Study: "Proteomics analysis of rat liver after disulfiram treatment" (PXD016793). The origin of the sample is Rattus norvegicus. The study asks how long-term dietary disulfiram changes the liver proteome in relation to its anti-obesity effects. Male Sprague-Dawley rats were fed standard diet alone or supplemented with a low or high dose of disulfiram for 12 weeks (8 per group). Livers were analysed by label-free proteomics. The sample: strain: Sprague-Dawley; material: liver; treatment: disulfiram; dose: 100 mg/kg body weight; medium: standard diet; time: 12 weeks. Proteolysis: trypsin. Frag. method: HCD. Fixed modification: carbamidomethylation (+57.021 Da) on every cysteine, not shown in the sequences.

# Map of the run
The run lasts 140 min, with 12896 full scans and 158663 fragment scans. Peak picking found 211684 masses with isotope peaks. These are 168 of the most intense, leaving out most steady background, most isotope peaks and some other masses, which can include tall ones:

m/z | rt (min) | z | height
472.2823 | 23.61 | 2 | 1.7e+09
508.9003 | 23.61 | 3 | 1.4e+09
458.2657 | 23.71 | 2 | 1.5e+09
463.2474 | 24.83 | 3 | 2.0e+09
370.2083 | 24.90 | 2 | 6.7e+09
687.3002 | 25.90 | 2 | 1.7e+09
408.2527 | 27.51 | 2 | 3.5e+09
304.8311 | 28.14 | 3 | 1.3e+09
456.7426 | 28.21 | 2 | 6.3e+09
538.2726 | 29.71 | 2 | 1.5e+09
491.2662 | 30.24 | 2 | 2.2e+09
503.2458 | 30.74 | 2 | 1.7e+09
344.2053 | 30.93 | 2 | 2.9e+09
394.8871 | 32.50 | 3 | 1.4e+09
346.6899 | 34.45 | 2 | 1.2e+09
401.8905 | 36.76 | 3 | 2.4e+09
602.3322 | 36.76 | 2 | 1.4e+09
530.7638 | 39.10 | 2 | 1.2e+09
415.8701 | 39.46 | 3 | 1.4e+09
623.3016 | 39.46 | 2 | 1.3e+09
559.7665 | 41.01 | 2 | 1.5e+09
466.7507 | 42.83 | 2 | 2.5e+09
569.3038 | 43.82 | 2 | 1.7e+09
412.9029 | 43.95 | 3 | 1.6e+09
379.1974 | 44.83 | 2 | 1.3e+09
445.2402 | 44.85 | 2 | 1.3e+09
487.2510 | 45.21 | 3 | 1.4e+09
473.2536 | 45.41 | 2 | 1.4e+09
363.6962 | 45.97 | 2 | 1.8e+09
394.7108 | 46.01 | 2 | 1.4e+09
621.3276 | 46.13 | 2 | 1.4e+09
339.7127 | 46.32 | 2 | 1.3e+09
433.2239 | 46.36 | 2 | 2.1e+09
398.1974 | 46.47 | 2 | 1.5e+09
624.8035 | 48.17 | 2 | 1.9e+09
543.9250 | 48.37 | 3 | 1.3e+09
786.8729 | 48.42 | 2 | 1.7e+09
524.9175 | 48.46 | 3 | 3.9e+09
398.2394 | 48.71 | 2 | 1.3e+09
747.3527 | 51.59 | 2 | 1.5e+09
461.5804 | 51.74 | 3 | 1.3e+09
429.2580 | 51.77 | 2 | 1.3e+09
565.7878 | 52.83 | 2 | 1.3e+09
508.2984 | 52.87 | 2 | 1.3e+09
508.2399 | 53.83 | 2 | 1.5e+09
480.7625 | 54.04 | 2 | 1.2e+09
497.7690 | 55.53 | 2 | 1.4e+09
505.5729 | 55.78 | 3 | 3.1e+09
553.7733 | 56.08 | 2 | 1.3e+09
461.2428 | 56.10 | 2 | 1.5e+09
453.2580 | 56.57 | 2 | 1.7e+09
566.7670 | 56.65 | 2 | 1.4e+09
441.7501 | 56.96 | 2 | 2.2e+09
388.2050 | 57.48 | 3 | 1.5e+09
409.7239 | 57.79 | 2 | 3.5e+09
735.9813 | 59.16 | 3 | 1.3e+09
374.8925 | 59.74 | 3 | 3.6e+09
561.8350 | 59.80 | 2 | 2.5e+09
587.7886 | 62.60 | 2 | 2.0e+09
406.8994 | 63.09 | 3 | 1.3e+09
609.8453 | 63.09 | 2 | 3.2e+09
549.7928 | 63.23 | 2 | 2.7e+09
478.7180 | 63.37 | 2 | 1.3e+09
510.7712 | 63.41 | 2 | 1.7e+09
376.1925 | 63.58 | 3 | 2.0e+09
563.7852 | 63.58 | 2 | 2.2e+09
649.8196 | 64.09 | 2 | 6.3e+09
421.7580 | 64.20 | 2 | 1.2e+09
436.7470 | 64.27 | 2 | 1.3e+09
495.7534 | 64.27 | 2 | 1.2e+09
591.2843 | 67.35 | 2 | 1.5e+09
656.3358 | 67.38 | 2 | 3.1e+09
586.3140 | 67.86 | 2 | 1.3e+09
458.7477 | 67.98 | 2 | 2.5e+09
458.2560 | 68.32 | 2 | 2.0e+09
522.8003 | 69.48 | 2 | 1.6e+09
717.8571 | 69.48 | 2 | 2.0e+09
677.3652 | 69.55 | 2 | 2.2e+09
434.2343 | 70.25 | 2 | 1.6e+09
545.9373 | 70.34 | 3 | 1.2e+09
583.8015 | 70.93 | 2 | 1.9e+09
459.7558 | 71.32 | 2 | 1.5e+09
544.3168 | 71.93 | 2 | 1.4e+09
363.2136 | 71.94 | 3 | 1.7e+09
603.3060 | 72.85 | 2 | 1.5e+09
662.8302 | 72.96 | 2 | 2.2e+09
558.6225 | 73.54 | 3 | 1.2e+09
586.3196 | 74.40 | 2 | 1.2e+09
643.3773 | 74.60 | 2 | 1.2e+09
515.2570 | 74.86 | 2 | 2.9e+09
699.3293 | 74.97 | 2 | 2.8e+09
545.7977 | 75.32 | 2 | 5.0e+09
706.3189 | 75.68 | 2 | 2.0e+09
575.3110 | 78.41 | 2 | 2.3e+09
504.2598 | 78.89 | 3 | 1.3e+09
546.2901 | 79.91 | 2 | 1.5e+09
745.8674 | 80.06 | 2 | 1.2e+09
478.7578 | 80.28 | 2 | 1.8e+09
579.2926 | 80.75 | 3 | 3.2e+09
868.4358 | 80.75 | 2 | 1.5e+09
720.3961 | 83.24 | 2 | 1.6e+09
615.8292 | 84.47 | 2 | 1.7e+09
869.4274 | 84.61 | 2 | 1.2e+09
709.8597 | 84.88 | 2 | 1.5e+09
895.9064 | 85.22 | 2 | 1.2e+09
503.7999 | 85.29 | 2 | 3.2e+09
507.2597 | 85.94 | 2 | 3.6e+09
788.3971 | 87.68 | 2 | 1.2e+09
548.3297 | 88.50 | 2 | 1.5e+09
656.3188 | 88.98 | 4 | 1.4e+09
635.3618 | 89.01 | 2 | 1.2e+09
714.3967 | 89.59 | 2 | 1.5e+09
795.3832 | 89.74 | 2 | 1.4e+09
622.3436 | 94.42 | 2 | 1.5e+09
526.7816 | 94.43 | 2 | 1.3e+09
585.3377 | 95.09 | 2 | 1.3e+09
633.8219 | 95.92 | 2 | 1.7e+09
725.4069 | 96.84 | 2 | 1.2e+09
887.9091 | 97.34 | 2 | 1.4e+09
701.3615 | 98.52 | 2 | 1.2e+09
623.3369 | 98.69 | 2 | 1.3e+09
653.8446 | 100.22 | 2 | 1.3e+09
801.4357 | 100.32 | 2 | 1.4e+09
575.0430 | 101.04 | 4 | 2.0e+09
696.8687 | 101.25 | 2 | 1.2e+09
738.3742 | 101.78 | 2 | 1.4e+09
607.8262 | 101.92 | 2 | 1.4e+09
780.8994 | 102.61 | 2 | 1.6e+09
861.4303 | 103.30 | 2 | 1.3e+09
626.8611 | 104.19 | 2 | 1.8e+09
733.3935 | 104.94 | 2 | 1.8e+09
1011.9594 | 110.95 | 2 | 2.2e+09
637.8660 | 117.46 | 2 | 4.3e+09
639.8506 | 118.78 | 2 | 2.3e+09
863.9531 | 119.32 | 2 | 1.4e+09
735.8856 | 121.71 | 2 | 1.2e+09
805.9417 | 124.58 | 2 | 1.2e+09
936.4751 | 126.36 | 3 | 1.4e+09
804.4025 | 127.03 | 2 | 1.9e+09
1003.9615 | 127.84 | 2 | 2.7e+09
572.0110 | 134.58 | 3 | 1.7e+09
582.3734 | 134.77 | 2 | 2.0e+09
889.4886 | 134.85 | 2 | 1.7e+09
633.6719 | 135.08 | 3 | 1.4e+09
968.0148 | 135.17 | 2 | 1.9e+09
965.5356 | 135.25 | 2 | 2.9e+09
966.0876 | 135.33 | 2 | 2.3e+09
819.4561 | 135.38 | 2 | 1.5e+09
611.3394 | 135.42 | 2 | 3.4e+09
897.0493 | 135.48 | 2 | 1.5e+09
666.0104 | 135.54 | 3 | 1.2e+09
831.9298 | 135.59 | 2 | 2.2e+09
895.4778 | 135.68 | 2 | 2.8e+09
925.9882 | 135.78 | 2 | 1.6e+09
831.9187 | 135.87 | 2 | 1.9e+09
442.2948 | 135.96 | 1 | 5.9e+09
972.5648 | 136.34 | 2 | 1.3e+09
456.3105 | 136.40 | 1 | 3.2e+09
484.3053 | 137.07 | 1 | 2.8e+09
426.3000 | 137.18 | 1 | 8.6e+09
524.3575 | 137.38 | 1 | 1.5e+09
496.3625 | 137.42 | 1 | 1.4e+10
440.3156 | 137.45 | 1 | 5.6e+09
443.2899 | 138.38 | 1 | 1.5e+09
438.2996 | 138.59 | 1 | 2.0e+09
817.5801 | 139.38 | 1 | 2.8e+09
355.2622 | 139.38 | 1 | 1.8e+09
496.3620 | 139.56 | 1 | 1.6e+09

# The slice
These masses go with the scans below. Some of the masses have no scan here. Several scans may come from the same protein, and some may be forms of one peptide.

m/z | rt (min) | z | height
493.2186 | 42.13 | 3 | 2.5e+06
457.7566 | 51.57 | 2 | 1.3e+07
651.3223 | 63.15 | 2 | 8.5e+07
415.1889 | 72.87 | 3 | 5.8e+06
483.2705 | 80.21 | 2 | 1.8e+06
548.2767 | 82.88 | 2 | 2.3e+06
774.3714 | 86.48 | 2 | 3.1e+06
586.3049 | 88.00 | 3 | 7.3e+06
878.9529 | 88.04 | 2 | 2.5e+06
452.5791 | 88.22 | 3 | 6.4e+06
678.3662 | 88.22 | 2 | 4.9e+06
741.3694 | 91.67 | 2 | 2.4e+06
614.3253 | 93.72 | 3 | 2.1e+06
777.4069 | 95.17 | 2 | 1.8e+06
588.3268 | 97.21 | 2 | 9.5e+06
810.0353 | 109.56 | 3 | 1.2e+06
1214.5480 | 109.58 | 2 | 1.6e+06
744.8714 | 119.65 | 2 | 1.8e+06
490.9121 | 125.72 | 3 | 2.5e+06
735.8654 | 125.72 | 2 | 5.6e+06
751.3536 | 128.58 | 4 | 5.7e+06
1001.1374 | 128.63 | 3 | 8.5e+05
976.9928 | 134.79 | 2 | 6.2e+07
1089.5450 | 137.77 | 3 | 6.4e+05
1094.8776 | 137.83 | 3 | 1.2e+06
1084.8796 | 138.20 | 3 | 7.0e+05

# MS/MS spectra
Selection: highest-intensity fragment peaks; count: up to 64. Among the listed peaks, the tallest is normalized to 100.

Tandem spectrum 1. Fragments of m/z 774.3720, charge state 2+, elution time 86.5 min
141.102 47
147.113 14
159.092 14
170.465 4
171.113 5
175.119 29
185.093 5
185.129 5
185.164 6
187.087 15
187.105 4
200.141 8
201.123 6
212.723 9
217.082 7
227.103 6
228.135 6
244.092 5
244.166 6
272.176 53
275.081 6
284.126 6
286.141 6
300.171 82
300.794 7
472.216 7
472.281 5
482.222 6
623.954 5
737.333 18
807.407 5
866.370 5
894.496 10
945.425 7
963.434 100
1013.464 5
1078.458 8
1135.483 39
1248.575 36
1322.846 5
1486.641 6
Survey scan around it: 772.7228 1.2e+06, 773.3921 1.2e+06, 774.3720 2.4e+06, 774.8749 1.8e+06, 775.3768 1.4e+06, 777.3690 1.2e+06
Shortlist:
1. LWLGDPEGTSTTDR	secure, 99%
Protein: Peroxisomal targeting signal 1 receptor (Pex5, Q2M2R8)
Ions assigned: [(159.092, "immonium W"), (171.113, "internal LG"), (175.119, "y1"), (217.082, "internal TD"), (227.103, "internal PE"), (272.176, "a2"), (286.141, "internal LGD"), (300.171, "b2"), (472.216, "internal WLGD"), (482.222, "y9^2"), (737.333, "y7"), (866.370, "y8"), (945.425, "y9-H2O"), (963.434, "y9"), (1078.458, "y10"), (1135.483, "y11"), (1248.575, "y12")]

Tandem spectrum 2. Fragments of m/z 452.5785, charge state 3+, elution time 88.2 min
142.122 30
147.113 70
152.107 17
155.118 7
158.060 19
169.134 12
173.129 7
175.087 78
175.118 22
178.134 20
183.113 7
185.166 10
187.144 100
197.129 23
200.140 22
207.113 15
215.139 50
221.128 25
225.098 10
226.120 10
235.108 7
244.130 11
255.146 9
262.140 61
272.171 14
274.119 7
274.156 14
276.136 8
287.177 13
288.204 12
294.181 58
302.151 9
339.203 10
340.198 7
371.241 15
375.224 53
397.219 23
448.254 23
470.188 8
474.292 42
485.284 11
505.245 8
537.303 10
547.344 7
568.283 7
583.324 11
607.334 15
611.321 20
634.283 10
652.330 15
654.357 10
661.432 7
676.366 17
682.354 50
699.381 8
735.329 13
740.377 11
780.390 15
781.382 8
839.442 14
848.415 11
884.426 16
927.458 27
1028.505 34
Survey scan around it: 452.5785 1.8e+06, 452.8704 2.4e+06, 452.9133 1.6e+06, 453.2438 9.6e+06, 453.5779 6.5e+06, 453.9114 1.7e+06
Shortlist:
1. LTLTFQDKDFK	secure, 99%
Protein: Galectin-2 (Lgals2, Q9Z144)
Ions assigned: [(147.113, "y1"), (187.144, "a2"), (197.129, "b2-H2O"), (215.139, "b2"), (294.181, "y2"), (537.303, "y4"), (652.330, "y5"), (780.390, "y6"), (927.458, "y7"), (1028.505, "y8")]

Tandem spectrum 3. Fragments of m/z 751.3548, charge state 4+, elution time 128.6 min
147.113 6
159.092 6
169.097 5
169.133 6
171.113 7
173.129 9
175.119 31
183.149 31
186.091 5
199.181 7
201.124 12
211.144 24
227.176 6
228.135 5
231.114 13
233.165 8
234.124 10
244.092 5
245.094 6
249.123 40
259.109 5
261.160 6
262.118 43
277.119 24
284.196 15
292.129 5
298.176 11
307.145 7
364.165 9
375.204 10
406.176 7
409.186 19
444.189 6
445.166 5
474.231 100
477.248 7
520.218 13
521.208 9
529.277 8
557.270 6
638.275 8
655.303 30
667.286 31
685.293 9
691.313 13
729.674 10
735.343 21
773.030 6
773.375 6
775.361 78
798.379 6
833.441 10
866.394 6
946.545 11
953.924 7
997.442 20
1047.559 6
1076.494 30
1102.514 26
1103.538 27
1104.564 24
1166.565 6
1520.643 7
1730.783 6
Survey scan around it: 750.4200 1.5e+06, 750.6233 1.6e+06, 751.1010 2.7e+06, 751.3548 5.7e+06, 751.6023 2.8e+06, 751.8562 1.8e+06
Shortlist:
1. EFFNFLPLSNQDPAPIRECHDPSDR isolated at M+1	probable, 90%
Protein: a variant or close relative of Propionyl-CoA carboxylase beta chain, mitochondrial (Pccb, P07633)
Ions assigned: [(169.097, "internal PA"), (173.129, "internal LS-CO"), (175.119, "y1"), (183.149, "internal LP-CO"), (201.124, "internal LS"), (211.144, "internal LP"), (233.165, "internal FL-CO"), (234.124, "internal FN-CO"), (244.092, "internal QD"), (249.123, "a2"), (259.109, "b2-H2O"), (261.160, "internal FL"), (262.118, "internal FN"), (277.119, "b2"), (298.176, "internal PLS"), (375.204, "internal NFL"), (406.176, "b3-H2O"), (409.186, "internal FFN"), (445.166, "internal SNQD"), (474.231, "y4"), (520.218, "b4-H2O"), (521.208, "b4-NH3"), (655.303, "internal PLSNQD"), (667.286, "b5-H2O"), (685.293, "b5"), (691.313, "y11^2"), (735.343, "y19^3"), (773.030, "y20^3"), (775.361, "y13^2"), (798.379, "b6"), (953.924, "y16^2"), (997.442, "y17^2"), (1102.514, "y19^2")]

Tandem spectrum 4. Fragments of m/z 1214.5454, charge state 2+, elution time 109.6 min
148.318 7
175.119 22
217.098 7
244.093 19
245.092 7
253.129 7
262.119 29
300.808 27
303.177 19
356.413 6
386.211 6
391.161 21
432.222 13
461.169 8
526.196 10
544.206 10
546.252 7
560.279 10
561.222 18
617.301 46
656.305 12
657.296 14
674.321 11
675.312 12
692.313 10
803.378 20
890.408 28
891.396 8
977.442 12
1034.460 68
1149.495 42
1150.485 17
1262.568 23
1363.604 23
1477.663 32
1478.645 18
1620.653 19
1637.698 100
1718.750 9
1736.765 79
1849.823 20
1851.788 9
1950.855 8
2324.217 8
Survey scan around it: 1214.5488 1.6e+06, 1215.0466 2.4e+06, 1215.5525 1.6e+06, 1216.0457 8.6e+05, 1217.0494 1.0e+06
Shortlist:
1. FNESTIVCNTLDGSSWGQEQR	secure, 99%
Protein: Galectin-2 (Lgals2, Q9Z144)
Ions assigned: [(175.119, "y1"), (244.093, "internal NE"), (245.092, "b2-NH3"), (262.119, "b2"), (303.177, "y2"), (391.161, "b3"), (432.222, "y3"), (461.169, "b4-NH3"), (560.279, "y4"), (561.222, "b5-H2O"), (617.301, "y5"), (674.321, "b6-H2O"), (803.378, "y6"), (890.408, "y7"), (977.442, "y8"), (1034.460, "y9"), (1149.495, "y10"), (1262.568, "y11"), (1477.663, "y13"), (1620.653, "y14-NH3"), (1637.698, "y14"), (1718.750, "y15-H2O"), (1736.765, "y15"), (1851.788, "b17-NH3")]

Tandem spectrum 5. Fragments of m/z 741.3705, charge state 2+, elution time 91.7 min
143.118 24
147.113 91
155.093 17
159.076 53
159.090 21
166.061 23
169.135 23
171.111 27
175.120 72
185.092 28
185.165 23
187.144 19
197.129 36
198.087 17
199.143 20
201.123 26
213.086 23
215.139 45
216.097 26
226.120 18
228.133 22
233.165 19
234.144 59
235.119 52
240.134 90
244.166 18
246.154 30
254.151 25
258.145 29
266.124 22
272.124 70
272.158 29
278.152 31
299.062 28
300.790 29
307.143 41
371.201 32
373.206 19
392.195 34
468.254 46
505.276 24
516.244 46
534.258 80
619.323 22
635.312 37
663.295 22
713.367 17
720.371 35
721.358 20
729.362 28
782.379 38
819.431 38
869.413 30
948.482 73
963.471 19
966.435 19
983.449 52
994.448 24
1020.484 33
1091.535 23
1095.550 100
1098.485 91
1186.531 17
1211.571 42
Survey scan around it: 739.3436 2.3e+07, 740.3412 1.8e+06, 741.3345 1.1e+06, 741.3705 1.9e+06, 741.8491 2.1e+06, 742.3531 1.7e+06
Shortlist:
1. (ac)-SEKFEVTNLNMK	secure, 99%
Protein: Galectin-2 (Lgals2, Q9Z144)
Ions assigned: [(147.113, "y1"), (278.152, "y2"), (392.195, "y3"), (505.276, "y4"), (516.244, "b4-H2O"), (534.258, "b4"), (619.323, "y5"), (663.295, "b5"), (720.371, "y6"), (819.431, "y7"), (948.482, "y8"), (1095.550, "y9")]

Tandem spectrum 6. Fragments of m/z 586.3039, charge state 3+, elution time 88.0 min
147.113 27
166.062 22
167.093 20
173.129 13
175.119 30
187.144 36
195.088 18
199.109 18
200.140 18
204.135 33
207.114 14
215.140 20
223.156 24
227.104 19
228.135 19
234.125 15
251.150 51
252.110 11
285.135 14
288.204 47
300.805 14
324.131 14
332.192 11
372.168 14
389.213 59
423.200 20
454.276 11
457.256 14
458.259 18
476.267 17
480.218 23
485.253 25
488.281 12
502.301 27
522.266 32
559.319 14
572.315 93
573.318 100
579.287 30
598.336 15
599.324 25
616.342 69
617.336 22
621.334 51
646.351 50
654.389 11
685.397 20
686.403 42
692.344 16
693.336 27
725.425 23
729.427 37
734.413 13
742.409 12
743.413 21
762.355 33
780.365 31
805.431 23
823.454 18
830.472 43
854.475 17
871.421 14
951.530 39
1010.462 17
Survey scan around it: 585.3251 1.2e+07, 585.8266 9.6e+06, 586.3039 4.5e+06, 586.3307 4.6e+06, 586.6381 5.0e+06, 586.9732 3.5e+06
Shortlist:
1. IHNDVNSFTINLGQGK	secure, 99%
Protein: Galectin-2 (Lgals2, Q9Z144)
Ions assigned: [(147.113, "y1"), (204.135, "y2"), (223.156, "a2"), (251.150, "b2"), (332.192, "y3"), (389.213, "y4"), (480.218, "b4"), (502.301, "y5"), (579.287, "b5"), (599.324, "y6-NH3"), (616.342, "y6"), (693.336, "b6"), (729.427, "y7"), (762.355, "b7-H2O"), (780.365, "b7"), (830.472, "y8"), (1010.462, "b9-H2O")]

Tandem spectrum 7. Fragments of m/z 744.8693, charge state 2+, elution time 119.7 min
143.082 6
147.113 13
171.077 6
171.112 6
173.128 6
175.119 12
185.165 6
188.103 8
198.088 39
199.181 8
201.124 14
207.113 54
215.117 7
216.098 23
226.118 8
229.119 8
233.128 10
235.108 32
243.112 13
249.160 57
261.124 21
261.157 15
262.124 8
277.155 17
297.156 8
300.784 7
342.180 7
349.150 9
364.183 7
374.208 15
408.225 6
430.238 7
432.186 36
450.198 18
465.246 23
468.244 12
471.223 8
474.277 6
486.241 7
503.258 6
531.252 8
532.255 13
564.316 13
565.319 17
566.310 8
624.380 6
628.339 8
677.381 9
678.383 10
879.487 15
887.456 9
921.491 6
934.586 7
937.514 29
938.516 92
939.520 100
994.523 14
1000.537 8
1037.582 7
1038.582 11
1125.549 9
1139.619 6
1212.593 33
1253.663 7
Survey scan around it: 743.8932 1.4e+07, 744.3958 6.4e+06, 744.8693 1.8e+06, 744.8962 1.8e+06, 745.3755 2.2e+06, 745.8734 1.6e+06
Shortlist:
1. YLSMDGLQISSFK	probable, 90%
Protein: Galectin-2 (Lgals2, Q9Z144)
Ions assigned: [(147.113, "y1"), (249.160, "a2"), (277.155, "b2"), (364.183, "b3"), (468.244, "y4"), (879.487, "y8"), (994.523, "y9"), (1125.549, "y10"), (1212.593, "y11")]
Probable second peptide in the scan: SFNTVPYIVGFNK (2+, m/z 743.39): b2 235.108, y2 261.157, b3 349.150, y3 408.225, b4 450.198, y4 465.246, y5 564.316, y8 937.514

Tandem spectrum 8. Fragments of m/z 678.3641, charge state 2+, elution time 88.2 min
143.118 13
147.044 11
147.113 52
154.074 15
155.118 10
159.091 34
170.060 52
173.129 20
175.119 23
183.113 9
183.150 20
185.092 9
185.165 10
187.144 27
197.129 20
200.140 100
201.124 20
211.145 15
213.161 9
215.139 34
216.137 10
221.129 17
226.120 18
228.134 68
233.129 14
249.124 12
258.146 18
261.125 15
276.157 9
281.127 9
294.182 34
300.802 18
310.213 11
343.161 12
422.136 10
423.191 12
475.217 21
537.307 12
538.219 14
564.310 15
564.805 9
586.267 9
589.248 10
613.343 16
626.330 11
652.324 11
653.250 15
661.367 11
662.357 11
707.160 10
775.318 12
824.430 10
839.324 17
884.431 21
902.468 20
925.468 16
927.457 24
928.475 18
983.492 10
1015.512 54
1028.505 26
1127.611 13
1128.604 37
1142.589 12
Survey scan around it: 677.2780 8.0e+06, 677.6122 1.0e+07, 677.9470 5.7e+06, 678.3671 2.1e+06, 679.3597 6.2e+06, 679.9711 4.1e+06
The same neutral mass as scan 2, in a different charge state and at about the same time. Recurring here: scan 2's b2, y1, y2, y4, y5, y7 and y8.
Shortlist:
1. LTLTFQDKDFK	secure, 99%
Protein: Galectin-2 (Lgals2, Q9Z144)
Ions assigned: [(147.113, "y1"), (187.144, "a2"), (197.129, "b2-H2O"), (215.139, "b2"), (294.182, "y2"), (310.213, "b3-H2O"), (537.307, "y4"), (652.324, "y5"), (927.457, "y7"), (1028.505, "y8")]

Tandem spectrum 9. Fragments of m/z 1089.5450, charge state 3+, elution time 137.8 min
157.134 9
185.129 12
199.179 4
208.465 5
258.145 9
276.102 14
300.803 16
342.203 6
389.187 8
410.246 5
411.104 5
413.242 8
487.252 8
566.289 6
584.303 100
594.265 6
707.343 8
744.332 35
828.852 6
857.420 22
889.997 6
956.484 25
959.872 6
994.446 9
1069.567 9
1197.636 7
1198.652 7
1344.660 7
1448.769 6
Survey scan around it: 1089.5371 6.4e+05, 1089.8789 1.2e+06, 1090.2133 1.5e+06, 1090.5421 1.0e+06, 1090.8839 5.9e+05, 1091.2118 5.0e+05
Shortlist:
1. ALIDMYTEGILDLTEMIM(ox)QLVICPPDQK	favoured, 80%
2. ALIDMYTEGILDLTEM(ox)IMQLVICPPDQK	outside chance, 10%
These differ only in where the modification sits.
Protein: Glutathione S-transferase alpha-1 (Gsta1, P00502)
Ions assigned (first sequence): [(157.134, "a2"), (185.129, "b2"), (258.145, "y2-NH3"), (276.102, "internal M(ox)Q"), (342.203, "internal LID"), (389.187, "internal IM(ox)Q"), (413.242, "b4"), (487.252, "y4"), (566.289, "y5-H2O"), (584.303, "y5"), (707.343, "b6"), (744.332, "y6"), (857.420, "y7"), (956.484, "y8"), (994.446, "b9"), (1069.567, "y9"), (1197.636, "y10"), (1344.660, "y11")]

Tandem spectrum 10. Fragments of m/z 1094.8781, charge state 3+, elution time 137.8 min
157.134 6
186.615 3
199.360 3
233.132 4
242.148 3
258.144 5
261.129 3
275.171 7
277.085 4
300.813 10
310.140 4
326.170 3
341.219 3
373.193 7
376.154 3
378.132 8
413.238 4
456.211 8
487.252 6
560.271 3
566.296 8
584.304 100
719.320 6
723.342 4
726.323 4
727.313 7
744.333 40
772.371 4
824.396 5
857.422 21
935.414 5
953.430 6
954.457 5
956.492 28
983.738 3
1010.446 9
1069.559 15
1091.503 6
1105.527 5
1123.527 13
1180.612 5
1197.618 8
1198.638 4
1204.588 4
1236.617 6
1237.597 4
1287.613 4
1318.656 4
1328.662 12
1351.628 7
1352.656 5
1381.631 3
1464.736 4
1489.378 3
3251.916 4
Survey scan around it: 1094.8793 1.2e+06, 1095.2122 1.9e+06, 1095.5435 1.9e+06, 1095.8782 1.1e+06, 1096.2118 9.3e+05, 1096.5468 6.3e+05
Shortlist:
1. ALIDM(ox)YTEGILDLTEM(ox)IMQLVICPPDQK	secure, 98%
Protein: Glutathione S-transferase alpha-1 (Gsta1, P00502)
Ions assigned: [(157.134, "a2"), (233.132, "internal M(ox)I-CO"), (242.148, "internal QL"), (258.144, "y2-NH3"), (261.129, "internal M(ox)I"), (275.171, "y2"), (277.085, "internal EM(ox)"), (310.140, "internal PPD"), (341.219, "internal QLV"), (376.154, "internal IDM(ox)"), (378.132, "internal TEM(ox)"), (413.238, "b4"), (487.252, "y4"), (560.271, "b5"), (566.296, "y5-H2O"), (584.304, "y5"), (723.342, "b6"), (726.323, "y6-H2O"), (727.313, "y6-NH3"), (744.333, "y6"), (824.396, "b7"), (857.422, "y7"), (935.414, "b8-H2O"), (953.430, "b8"), (956.492, "y8"), (1010.446, "b9"), (1069.559, "y9"), (1105.527, "b10-H2O"), (1123.527, "b10"), (1180.612, "y10-NH3"), (1197.618, "y10"), (1236.617, "b11"), (1328.662, "y11"), (1351.628, "b12"), (1464.736, "b13")]

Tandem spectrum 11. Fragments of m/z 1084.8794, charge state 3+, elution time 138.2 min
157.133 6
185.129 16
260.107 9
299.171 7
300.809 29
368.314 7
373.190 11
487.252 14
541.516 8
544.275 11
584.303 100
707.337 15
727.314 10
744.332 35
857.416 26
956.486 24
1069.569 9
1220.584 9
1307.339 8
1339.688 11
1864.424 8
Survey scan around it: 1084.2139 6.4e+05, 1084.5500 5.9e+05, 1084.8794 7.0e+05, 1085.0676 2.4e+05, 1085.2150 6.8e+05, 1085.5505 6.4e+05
Shortlist:
1. ALIDMYTEGILDLTEMIMQLVICPPDQK isolated at M+2	probable, 90%
Protein: Glutathione S-transferase alpha-1 (Gsta1, P00502)
Ions assigned: [(157.133, "a2"), (185.129, "b2"), (260.107, "internal MQ"), (373.190, "internal IMQ"), (487.252, "y4"), (544.275, "b5"), (584.303, "y5"), (707.337, "b6"), (727.314, "y6-NH3"), (744.332, "y6"), (857.416, "y7"), (956.486, "y8"), (1069.569, "y9")]

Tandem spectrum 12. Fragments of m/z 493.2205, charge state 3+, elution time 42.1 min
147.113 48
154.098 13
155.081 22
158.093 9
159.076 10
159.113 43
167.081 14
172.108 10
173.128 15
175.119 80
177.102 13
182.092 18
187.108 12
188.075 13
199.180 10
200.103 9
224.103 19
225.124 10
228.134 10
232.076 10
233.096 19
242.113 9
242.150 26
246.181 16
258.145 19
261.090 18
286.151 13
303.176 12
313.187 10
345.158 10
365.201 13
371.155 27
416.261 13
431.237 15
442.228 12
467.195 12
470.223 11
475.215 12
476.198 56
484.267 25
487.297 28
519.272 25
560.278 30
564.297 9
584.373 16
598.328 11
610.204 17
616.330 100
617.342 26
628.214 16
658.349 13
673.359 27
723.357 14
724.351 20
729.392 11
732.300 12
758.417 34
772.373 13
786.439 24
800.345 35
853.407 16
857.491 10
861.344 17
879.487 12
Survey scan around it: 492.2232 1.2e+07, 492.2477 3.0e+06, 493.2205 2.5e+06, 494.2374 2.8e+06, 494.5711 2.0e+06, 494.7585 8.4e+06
Shortlist:
1. ENHSCFSPGSEVK	probable, 90%
Protein: Galectin-2 (Lgals2, Q9Z144)
Ions assigned: [(147.113, "y1"), (246.181, "y2"), (519.272, "y5"), (610.204, "b5-H2O"), (616.330, "y6"), (628.214, "b5")]

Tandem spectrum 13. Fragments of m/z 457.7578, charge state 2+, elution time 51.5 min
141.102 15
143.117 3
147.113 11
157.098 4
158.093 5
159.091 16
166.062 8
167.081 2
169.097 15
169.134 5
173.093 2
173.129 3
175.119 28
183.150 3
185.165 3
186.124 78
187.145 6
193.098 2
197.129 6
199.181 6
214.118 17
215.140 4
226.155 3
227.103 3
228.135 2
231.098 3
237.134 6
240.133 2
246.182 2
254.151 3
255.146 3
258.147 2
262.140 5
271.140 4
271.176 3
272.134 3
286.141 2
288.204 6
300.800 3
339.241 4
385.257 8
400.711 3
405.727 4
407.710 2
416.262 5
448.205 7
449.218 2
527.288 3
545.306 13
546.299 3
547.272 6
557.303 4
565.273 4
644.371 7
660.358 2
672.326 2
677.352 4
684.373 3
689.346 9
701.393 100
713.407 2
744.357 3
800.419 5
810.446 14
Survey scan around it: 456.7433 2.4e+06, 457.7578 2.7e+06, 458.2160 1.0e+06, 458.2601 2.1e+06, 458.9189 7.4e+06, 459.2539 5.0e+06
Shortlist:
1. NVGVEQLR	secure, 99%
Protein: Phosphatidylglycerophosphatase and protein-tyrosine phosphatase 1 (Ptpmt1, P0C089)
Ions assigned: [(157.098, "internal VG"), (158.093, "y1-NH3"), (175.119, "y1"), (186.124, "a2"), (214.118, "b2"), (271.140, "b3"), (271.176, "y2-NH3"), (286.141, "internal GVE"), (288.204, "y2"), (416.262, "y3"), (527.288, "y4-H2O"), (545.306, "y4"), (644.371, "y5"), (684.373, "y6-NH3"), (701.393, "y6")]

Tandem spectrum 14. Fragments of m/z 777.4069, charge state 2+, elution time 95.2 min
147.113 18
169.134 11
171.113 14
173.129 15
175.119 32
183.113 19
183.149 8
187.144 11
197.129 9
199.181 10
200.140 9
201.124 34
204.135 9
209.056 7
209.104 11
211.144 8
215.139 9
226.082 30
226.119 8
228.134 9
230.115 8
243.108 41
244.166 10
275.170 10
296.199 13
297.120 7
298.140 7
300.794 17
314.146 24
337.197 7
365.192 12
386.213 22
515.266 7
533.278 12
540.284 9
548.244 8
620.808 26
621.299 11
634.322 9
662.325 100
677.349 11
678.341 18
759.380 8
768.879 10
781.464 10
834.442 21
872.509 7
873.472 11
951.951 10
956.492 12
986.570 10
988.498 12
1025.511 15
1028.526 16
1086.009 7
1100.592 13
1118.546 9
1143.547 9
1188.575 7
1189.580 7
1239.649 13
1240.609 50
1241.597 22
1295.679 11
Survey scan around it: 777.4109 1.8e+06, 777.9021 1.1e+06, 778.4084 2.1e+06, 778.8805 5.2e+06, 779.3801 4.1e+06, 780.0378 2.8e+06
Shortlist:
1. VTLPDGHSLTFPNR	secure, 99%
Protein: Galectin-2 (Lgals2, Q9Z144)
Ions assigned: [(173.129, "a2"), (175.119, "y1"), (183.113, "b2-H2O"), (201.124, "b2"), (296.199, "b3-H2O"), (386.213, "y3"), (533.278, "y4"), (620.808, "y11^2"), (634.322, "y5"), (677.349, "y12^2"), (768.879, "precursor-NH3^2"), (834.442, "y7"), (1028.526, "y9"), (1143.547, "y10"), (1240.609, "y11")]

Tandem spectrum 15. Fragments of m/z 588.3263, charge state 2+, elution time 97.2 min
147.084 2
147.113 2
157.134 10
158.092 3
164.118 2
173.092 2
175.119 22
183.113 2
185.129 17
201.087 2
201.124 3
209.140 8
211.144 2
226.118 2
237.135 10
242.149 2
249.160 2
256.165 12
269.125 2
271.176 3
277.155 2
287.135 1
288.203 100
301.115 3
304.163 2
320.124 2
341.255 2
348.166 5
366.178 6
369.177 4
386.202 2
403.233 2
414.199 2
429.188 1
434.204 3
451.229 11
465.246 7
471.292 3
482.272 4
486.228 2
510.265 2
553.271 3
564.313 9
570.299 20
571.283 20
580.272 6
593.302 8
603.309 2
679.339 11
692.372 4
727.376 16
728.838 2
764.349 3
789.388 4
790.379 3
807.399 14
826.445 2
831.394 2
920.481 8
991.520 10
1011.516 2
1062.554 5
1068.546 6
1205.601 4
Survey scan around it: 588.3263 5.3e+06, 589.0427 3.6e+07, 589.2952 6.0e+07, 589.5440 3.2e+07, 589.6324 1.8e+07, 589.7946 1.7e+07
Shortlist:
1. LAALQVEFER	secure, 99%
Protein: Peroxisomal targeting signal 1 receptor (Pex5, Q2M2R8)
Ions assigned: [(157.134, "a2"), (158.092, "y1-NH3"), (175.119, "y1"), (185.129, "b2"), (256.165, "b3"), (287.135, "y2-NH3"), (304.163, "y2"), (434.204, "y3-NH3"), (451.229, "y3"), (580.272, "y4"), (679.339, "y5"), (789.388, "y6-H2O"), (790.379, "y6-NH3"), (807.399, "y6"), (920.481, "y7"), (991.520, "y8"), (1062.554, "y9")]
Probable second peptide in the scan: HVEVQVFGDHHGNAVYLFER (4+, m/z 589.04): b2 237.135, b3 366.178, b4 465.246, y4 564.313, b5 593.302, b6 692.372, y5 727.376, y6 826.445, y9 1068.546, y10 1205.601

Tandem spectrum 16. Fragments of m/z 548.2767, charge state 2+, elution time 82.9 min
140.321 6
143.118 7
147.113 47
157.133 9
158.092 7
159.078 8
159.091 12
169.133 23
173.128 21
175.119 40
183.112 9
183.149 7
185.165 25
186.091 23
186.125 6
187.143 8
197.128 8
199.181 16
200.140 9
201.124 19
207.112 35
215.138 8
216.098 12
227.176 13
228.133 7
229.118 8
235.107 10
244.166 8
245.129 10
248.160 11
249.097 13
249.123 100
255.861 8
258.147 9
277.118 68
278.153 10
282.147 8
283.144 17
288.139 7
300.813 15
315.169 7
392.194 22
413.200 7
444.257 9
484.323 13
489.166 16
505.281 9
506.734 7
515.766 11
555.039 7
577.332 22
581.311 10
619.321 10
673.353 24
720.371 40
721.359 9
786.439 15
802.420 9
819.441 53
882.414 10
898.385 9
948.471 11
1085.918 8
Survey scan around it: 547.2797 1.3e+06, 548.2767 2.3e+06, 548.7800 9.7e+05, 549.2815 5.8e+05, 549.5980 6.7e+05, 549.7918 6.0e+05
Relative to scan 5, the neutral mass is about 386.19 Da lighter. Recurring here: that scan's y1, y2, y3, y4, y5, y6, y7 and y8.
Shortlist:
1. FEVTNLNMK	secure, 99%
Protein: Galectin-2 (Lgals2, Q9Z144)
Ions assigned: [(147.113, "y1"), (249.123, "a2"), (277.118, "b2"), (278.153, "y2"), (392.194, "y3"), (505.281, "y4"), (619.321, "y5"), (720.371, "y6"), (802.420, "y7-NH3"), (819.441, "y7"), (948.471, "y8")]

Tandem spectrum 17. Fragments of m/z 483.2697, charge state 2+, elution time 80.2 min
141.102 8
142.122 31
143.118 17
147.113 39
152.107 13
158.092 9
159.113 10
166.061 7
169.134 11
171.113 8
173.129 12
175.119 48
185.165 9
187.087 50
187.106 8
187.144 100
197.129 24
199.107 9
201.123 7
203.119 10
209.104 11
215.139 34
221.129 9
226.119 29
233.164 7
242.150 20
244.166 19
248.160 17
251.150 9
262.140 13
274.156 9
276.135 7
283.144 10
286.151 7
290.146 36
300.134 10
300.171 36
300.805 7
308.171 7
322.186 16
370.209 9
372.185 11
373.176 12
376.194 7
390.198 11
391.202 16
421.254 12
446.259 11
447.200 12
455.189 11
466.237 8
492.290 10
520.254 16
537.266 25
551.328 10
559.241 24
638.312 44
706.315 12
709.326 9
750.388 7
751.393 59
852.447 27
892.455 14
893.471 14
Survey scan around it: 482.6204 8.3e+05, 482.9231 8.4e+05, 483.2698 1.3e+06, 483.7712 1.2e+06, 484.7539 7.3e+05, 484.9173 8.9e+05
Relative to scan 8, this peptide measures about 390.19 Da lighter. The peaks in common include that scan's b2 and y1. Moved by the same mass: scan 8's y5 to 262.140 (y2 here), y7 to 537.266 (y4 here), y8 to 638.312 (y5 here).
Shortlist:
1. LTLTFQDK	secure, 99%
Protein: Galectin-2 (Lgals2, Q9Z144)
Ions assigned: [(147.113, "y1"), (187.144, "a2"), (197.129, "b2-H2O"), (215.139, "b2"), (262.140, "y2"), (372.185, "y3-H2O"), (373.176, "y3-NH3"), (390.198, "y3"), (537.266, "y4"), (638.312, "y5"), (751.393, "y6"), (852.447, "y7")]
Probable second peptide in the scan: AHLVAVFNEYQR (3+, m/z 482.92): y1 175.119, b2 209.104, b3 322.186, b4 421.254, y3 466.237, b5 492.290, y5 709.326

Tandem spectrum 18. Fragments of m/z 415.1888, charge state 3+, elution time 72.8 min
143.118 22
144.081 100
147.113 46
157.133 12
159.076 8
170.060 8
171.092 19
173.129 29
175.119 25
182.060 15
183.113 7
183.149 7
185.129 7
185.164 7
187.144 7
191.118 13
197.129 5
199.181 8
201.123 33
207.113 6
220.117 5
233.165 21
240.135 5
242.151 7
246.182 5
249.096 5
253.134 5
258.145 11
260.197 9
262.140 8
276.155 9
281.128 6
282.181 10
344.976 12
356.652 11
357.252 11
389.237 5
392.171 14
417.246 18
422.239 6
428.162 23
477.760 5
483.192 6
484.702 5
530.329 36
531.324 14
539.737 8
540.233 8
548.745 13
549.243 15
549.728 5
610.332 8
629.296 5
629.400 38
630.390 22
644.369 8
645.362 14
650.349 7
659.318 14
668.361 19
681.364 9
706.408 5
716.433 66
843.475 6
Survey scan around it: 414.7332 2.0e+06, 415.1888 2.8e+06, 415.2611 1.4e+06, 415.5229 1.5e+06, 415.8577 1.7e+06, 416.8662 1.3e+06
Shortlist:
1. FIQSPEDLEK with a calcium ion in place of two protons (+37.947 Da); the site is not settled	uncertain, 40%
Protein: Glutathione S-transferase alpha-1 (Gsta1, P00502), if the peptide is right
Ions assigned: [(147.113, "y1"), (233.165, "a2"), (258.145, "y2-H2O"), (276.155, "y2"), (389.237, "y3"), (483.192, "y8-H2O^2"), (539.737, "y9-H2O^2"), (540.233, "y9-NH3^2"), (548.745, "y9^2"), (549.243, "y9^2 M+1")]

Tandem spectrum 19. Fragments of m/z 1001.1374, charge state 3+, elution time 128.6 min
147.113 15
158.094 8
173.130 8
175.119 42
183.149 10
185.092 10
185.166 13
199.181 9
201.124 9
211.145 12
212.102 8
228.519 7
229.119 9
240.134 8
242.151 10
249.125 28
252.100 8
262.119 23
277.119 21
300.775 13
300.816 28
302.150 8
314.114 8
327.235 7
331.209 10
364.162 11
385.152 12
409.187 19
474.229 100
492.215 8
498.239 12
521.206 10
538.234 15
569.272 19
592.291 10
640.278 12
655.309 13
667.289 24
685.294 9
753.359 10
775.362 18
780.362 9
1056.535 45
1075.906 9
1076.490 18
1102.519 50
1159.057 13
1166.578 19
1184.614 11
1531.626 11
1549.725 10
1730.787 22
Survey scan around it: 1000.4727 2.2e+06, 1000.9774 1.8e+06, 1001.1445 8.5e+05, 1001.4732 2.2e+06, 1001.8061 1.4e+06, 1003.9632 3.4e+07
Shortlist:
1. EFFNFLPLSNQDPAPIRECHDPSDR	probable, 90%
Protein: a variant or close relative of Propionyl-CoA carboxylase beta chain, mitochondrial (Pccb, P07633)
Ions assigned: [(158.094, "y1-NH3"), (173.130, "internal LS-CO"), (175.119, "y1"), (183.149, "internal LP-CO"), (185.092, "internal PS"), (201.124, "internal LS"), (211.145, "internal LP"), (249.125, "a2"), (262.119, "internal FN"), (277.119, "b2"), (409.187, "internal FFN"), (474.229, "y4"), (521.206, "b4-NH3"), (538.234, "b4"), (655.309, "internal PLSNQD"), (667.289, "b5-H2O"), (685.294, "b5"), (775.362, "y13^2"), (780.362, "b6-H2O"), (1102.519, "y19^2"), (1159.057, "y20^2"), (1549.725, "b13")]

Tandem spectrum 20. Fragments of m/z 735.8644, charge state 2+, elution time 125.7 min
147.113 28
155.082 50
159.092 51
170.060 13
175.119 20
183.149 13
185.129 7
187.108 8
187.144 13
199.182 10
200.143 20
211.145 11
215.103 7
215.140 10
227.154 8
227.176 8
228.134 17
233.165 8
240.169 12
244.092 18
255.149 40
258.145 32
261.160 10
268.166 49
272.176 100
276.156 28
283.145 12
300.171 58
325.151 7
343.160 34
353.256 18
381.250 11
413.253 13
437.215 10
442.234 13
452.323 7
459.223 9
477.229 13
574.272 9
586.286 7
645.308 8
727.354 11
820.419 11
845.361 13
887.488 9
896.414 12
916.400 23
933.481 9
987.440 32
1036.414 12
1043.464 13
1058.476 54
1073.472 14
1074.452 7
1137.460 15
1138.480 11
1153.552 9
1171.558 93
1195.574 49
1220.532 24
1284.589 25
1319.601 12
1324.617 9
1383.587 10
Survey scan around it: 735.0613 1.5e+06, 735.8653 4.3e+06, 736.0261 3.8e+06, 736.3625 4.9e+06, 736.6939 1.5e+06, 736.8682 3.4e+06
Shortlist:
1. WLLAAAGVEFDEK + a sodium ion in place of a proton (+21.982 Da) (site open)	probable, 90%
Protein: Glutathione S-transferase alpha-1 (Gsta1, P00502)
Ions assigned: [(147.113, "y1"), (159.092, "immonium W"), (185.129, "internal LA"), (199.182, "internal LL-CO"), (227.176, "internal LL"), (228.134, "internal AGV"), (258.145, "y2-H2O"), (272.176, "a2"), (276.156, "y2"), (300.171, "b2"), (413.253, "b3"), (586.286, "y11^2"), (727.354, "precursor-NH3^2"), (845.361, "y7"), (916.400, "y8"), (933.481, "b9"), (987.440, "y9"), (1058.476, "y10"), (1153.552, "y11-H2O"), (1171.558, "y11"), (1195.574, "b11"), (1324.617, "b12")]

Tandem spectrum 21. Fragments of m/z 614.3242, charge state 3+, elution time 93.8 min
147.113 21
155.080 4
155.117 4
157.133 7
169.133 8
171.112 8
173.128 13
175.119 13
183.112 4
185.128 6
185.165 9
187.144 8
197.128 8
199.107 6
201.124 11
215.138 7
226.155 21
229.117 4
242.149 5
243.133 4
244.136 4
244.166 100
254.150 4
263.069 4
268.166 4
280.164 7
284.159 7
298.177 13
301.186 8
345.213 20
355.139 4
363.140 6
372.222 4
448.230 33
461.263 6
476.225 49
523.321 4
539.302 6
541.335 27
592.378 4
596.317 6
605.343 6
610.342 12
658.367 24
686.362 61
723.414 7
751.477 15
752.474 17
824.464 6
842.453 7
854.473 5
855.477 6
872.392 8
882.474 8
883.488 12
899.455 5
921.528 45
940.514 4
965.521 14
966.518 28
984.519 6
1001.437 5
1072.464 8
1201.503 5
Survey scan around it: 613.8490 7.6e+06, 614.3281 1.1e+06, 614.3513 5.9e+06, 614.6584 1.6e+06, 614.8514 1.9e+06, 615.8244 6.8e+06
Shortlist:
1. LSTVDM(ox)TGVPTLANLHR	probable, 90%
Protein: Phosphatidylglycerophosphatase and protein-tyrosine phosphatase 1 (Ptpmt1, P0C089)
Ions assigned: [(173.128, "a2"), (175.119, "y1"), (183.112, "b2-H2O"), (201.124, "b2"), (284.159, "b3-H2O"), (461.263, "y8^2"), (539.302, "y4"), (610.342, "y5"), (723.414, "y6"), (824.464, "y7"), (921.528, "y8")]

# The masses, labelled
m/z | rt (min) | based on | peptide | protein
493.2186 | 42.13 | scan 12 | ENHSCFSPGSEVK | Lgals2
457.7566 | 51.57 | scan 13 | NVGVEQLR | Ptpmt1
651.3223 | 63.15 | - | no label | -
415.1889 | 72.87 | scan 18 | FIQSPEDLEK and a calcium ion in place of two protons (+37.947 Da), position not fixed by the fragments (only a guess) | Gsta1, if the peptide is right
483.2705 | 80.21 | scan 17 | LTLTFQDK | Lgals2
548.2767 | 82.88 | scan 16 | FEVTNLNMK | Lgals2
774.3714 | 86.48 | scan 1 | LWLGDPEGTSTTDR | Pex5
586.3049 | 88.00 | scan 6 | IHNDVNSFTINLGQGK | Lgals2
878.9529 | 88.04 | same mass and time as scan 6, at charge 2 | IHNDVNSFTINLGQGK | Lgals2
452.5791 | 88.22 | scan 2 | LTLTFQDKDFK | Lgals2
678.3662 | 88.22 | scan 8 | LTLTFQDKDFK | Lgals2
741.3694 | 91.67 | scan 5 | (ac)-SEKFEVTNLNMK | Lgals2
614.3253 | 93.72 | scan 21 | LSTVDM(ox)TGVPTLANLHR | Ptpmt1
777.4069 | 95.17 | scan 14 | VTLPDGHSLTFPNR | Lgals2
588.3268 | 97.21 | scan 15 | LAALQVEFER | Pex5
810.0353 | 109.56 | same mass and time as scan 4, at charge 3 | FNESTIVCNTLDGSSWGQEQR | Lgals2
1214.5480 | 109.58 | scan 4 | FNESTIVCNTLDGSSWGQEQR | Lgals2
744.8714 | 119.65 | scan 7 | YLSMDGLQISSFK | Lgals2
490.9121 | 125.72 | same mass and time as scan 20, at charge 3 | WLLAAAGVEFDEK plus a sodium ion in place of a proton (+21.982 Da), site not determined | Gsta1
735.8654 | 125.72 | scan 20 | WLLAAAGVEFDEK with a sodium ion in place of a proton (+21.982 Da) (unlocalised) | Gsta1
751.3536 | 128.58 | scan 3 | EFFNFLPLSNQDPAPIRECHDPSDR isolated at M+1 | a variant or close relative of Pccb
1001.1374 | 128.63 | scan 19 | EFFNFLPLSNQDPAPIRECHDPSDR | a variant or close relative of Pccb
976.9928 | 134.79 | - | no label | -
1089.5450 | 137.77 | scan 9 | ALIDMYTEGILDLTEMIM(ox)QLVICPPDQK (site uncertain) | Gsta1
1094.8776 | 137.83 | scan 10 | ALIDM(ox)YTEGILDLTEM(ox)IMQLVICPPDQK | Gsta1
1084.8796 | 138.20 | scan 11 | ALIDMYTEGILDLTEMIMQLVICPPDQK isolated at M+2 | Gsta1

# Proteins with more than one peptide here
- Scans 1 and 15: 2 peptides of Peroxisomal targeting signal 1 receptor (Pex5, Q2M2R8). These scans cover residues 170-183 and 268-277 of its 640 residues.
- Scans 2, 4, 5, 6, 7, 8, 12, 14, 16 and 17: 9 peptides of Galectin-2 (Lgals2, Q9Z144). These scans cover residues 2-13, 24-39, 50-108 and 116-128 of its 130 residues.
- Scans 9, 10, 11 and 20: 2 peptides of Glutathione S-transferase alpha-1 (Gsta1, P00502). These scans cover residues 21-33 and 90-117 of its 222 residues. Scan 18 may belong here too.
- Scans 13 and 21: 2 peptides of Phosphatidylglycerophosphatase and protein-tyrosine phosphatase 1 (Ptpmt1, P0C089). These scans cover residues 89-113 of its 193 residues.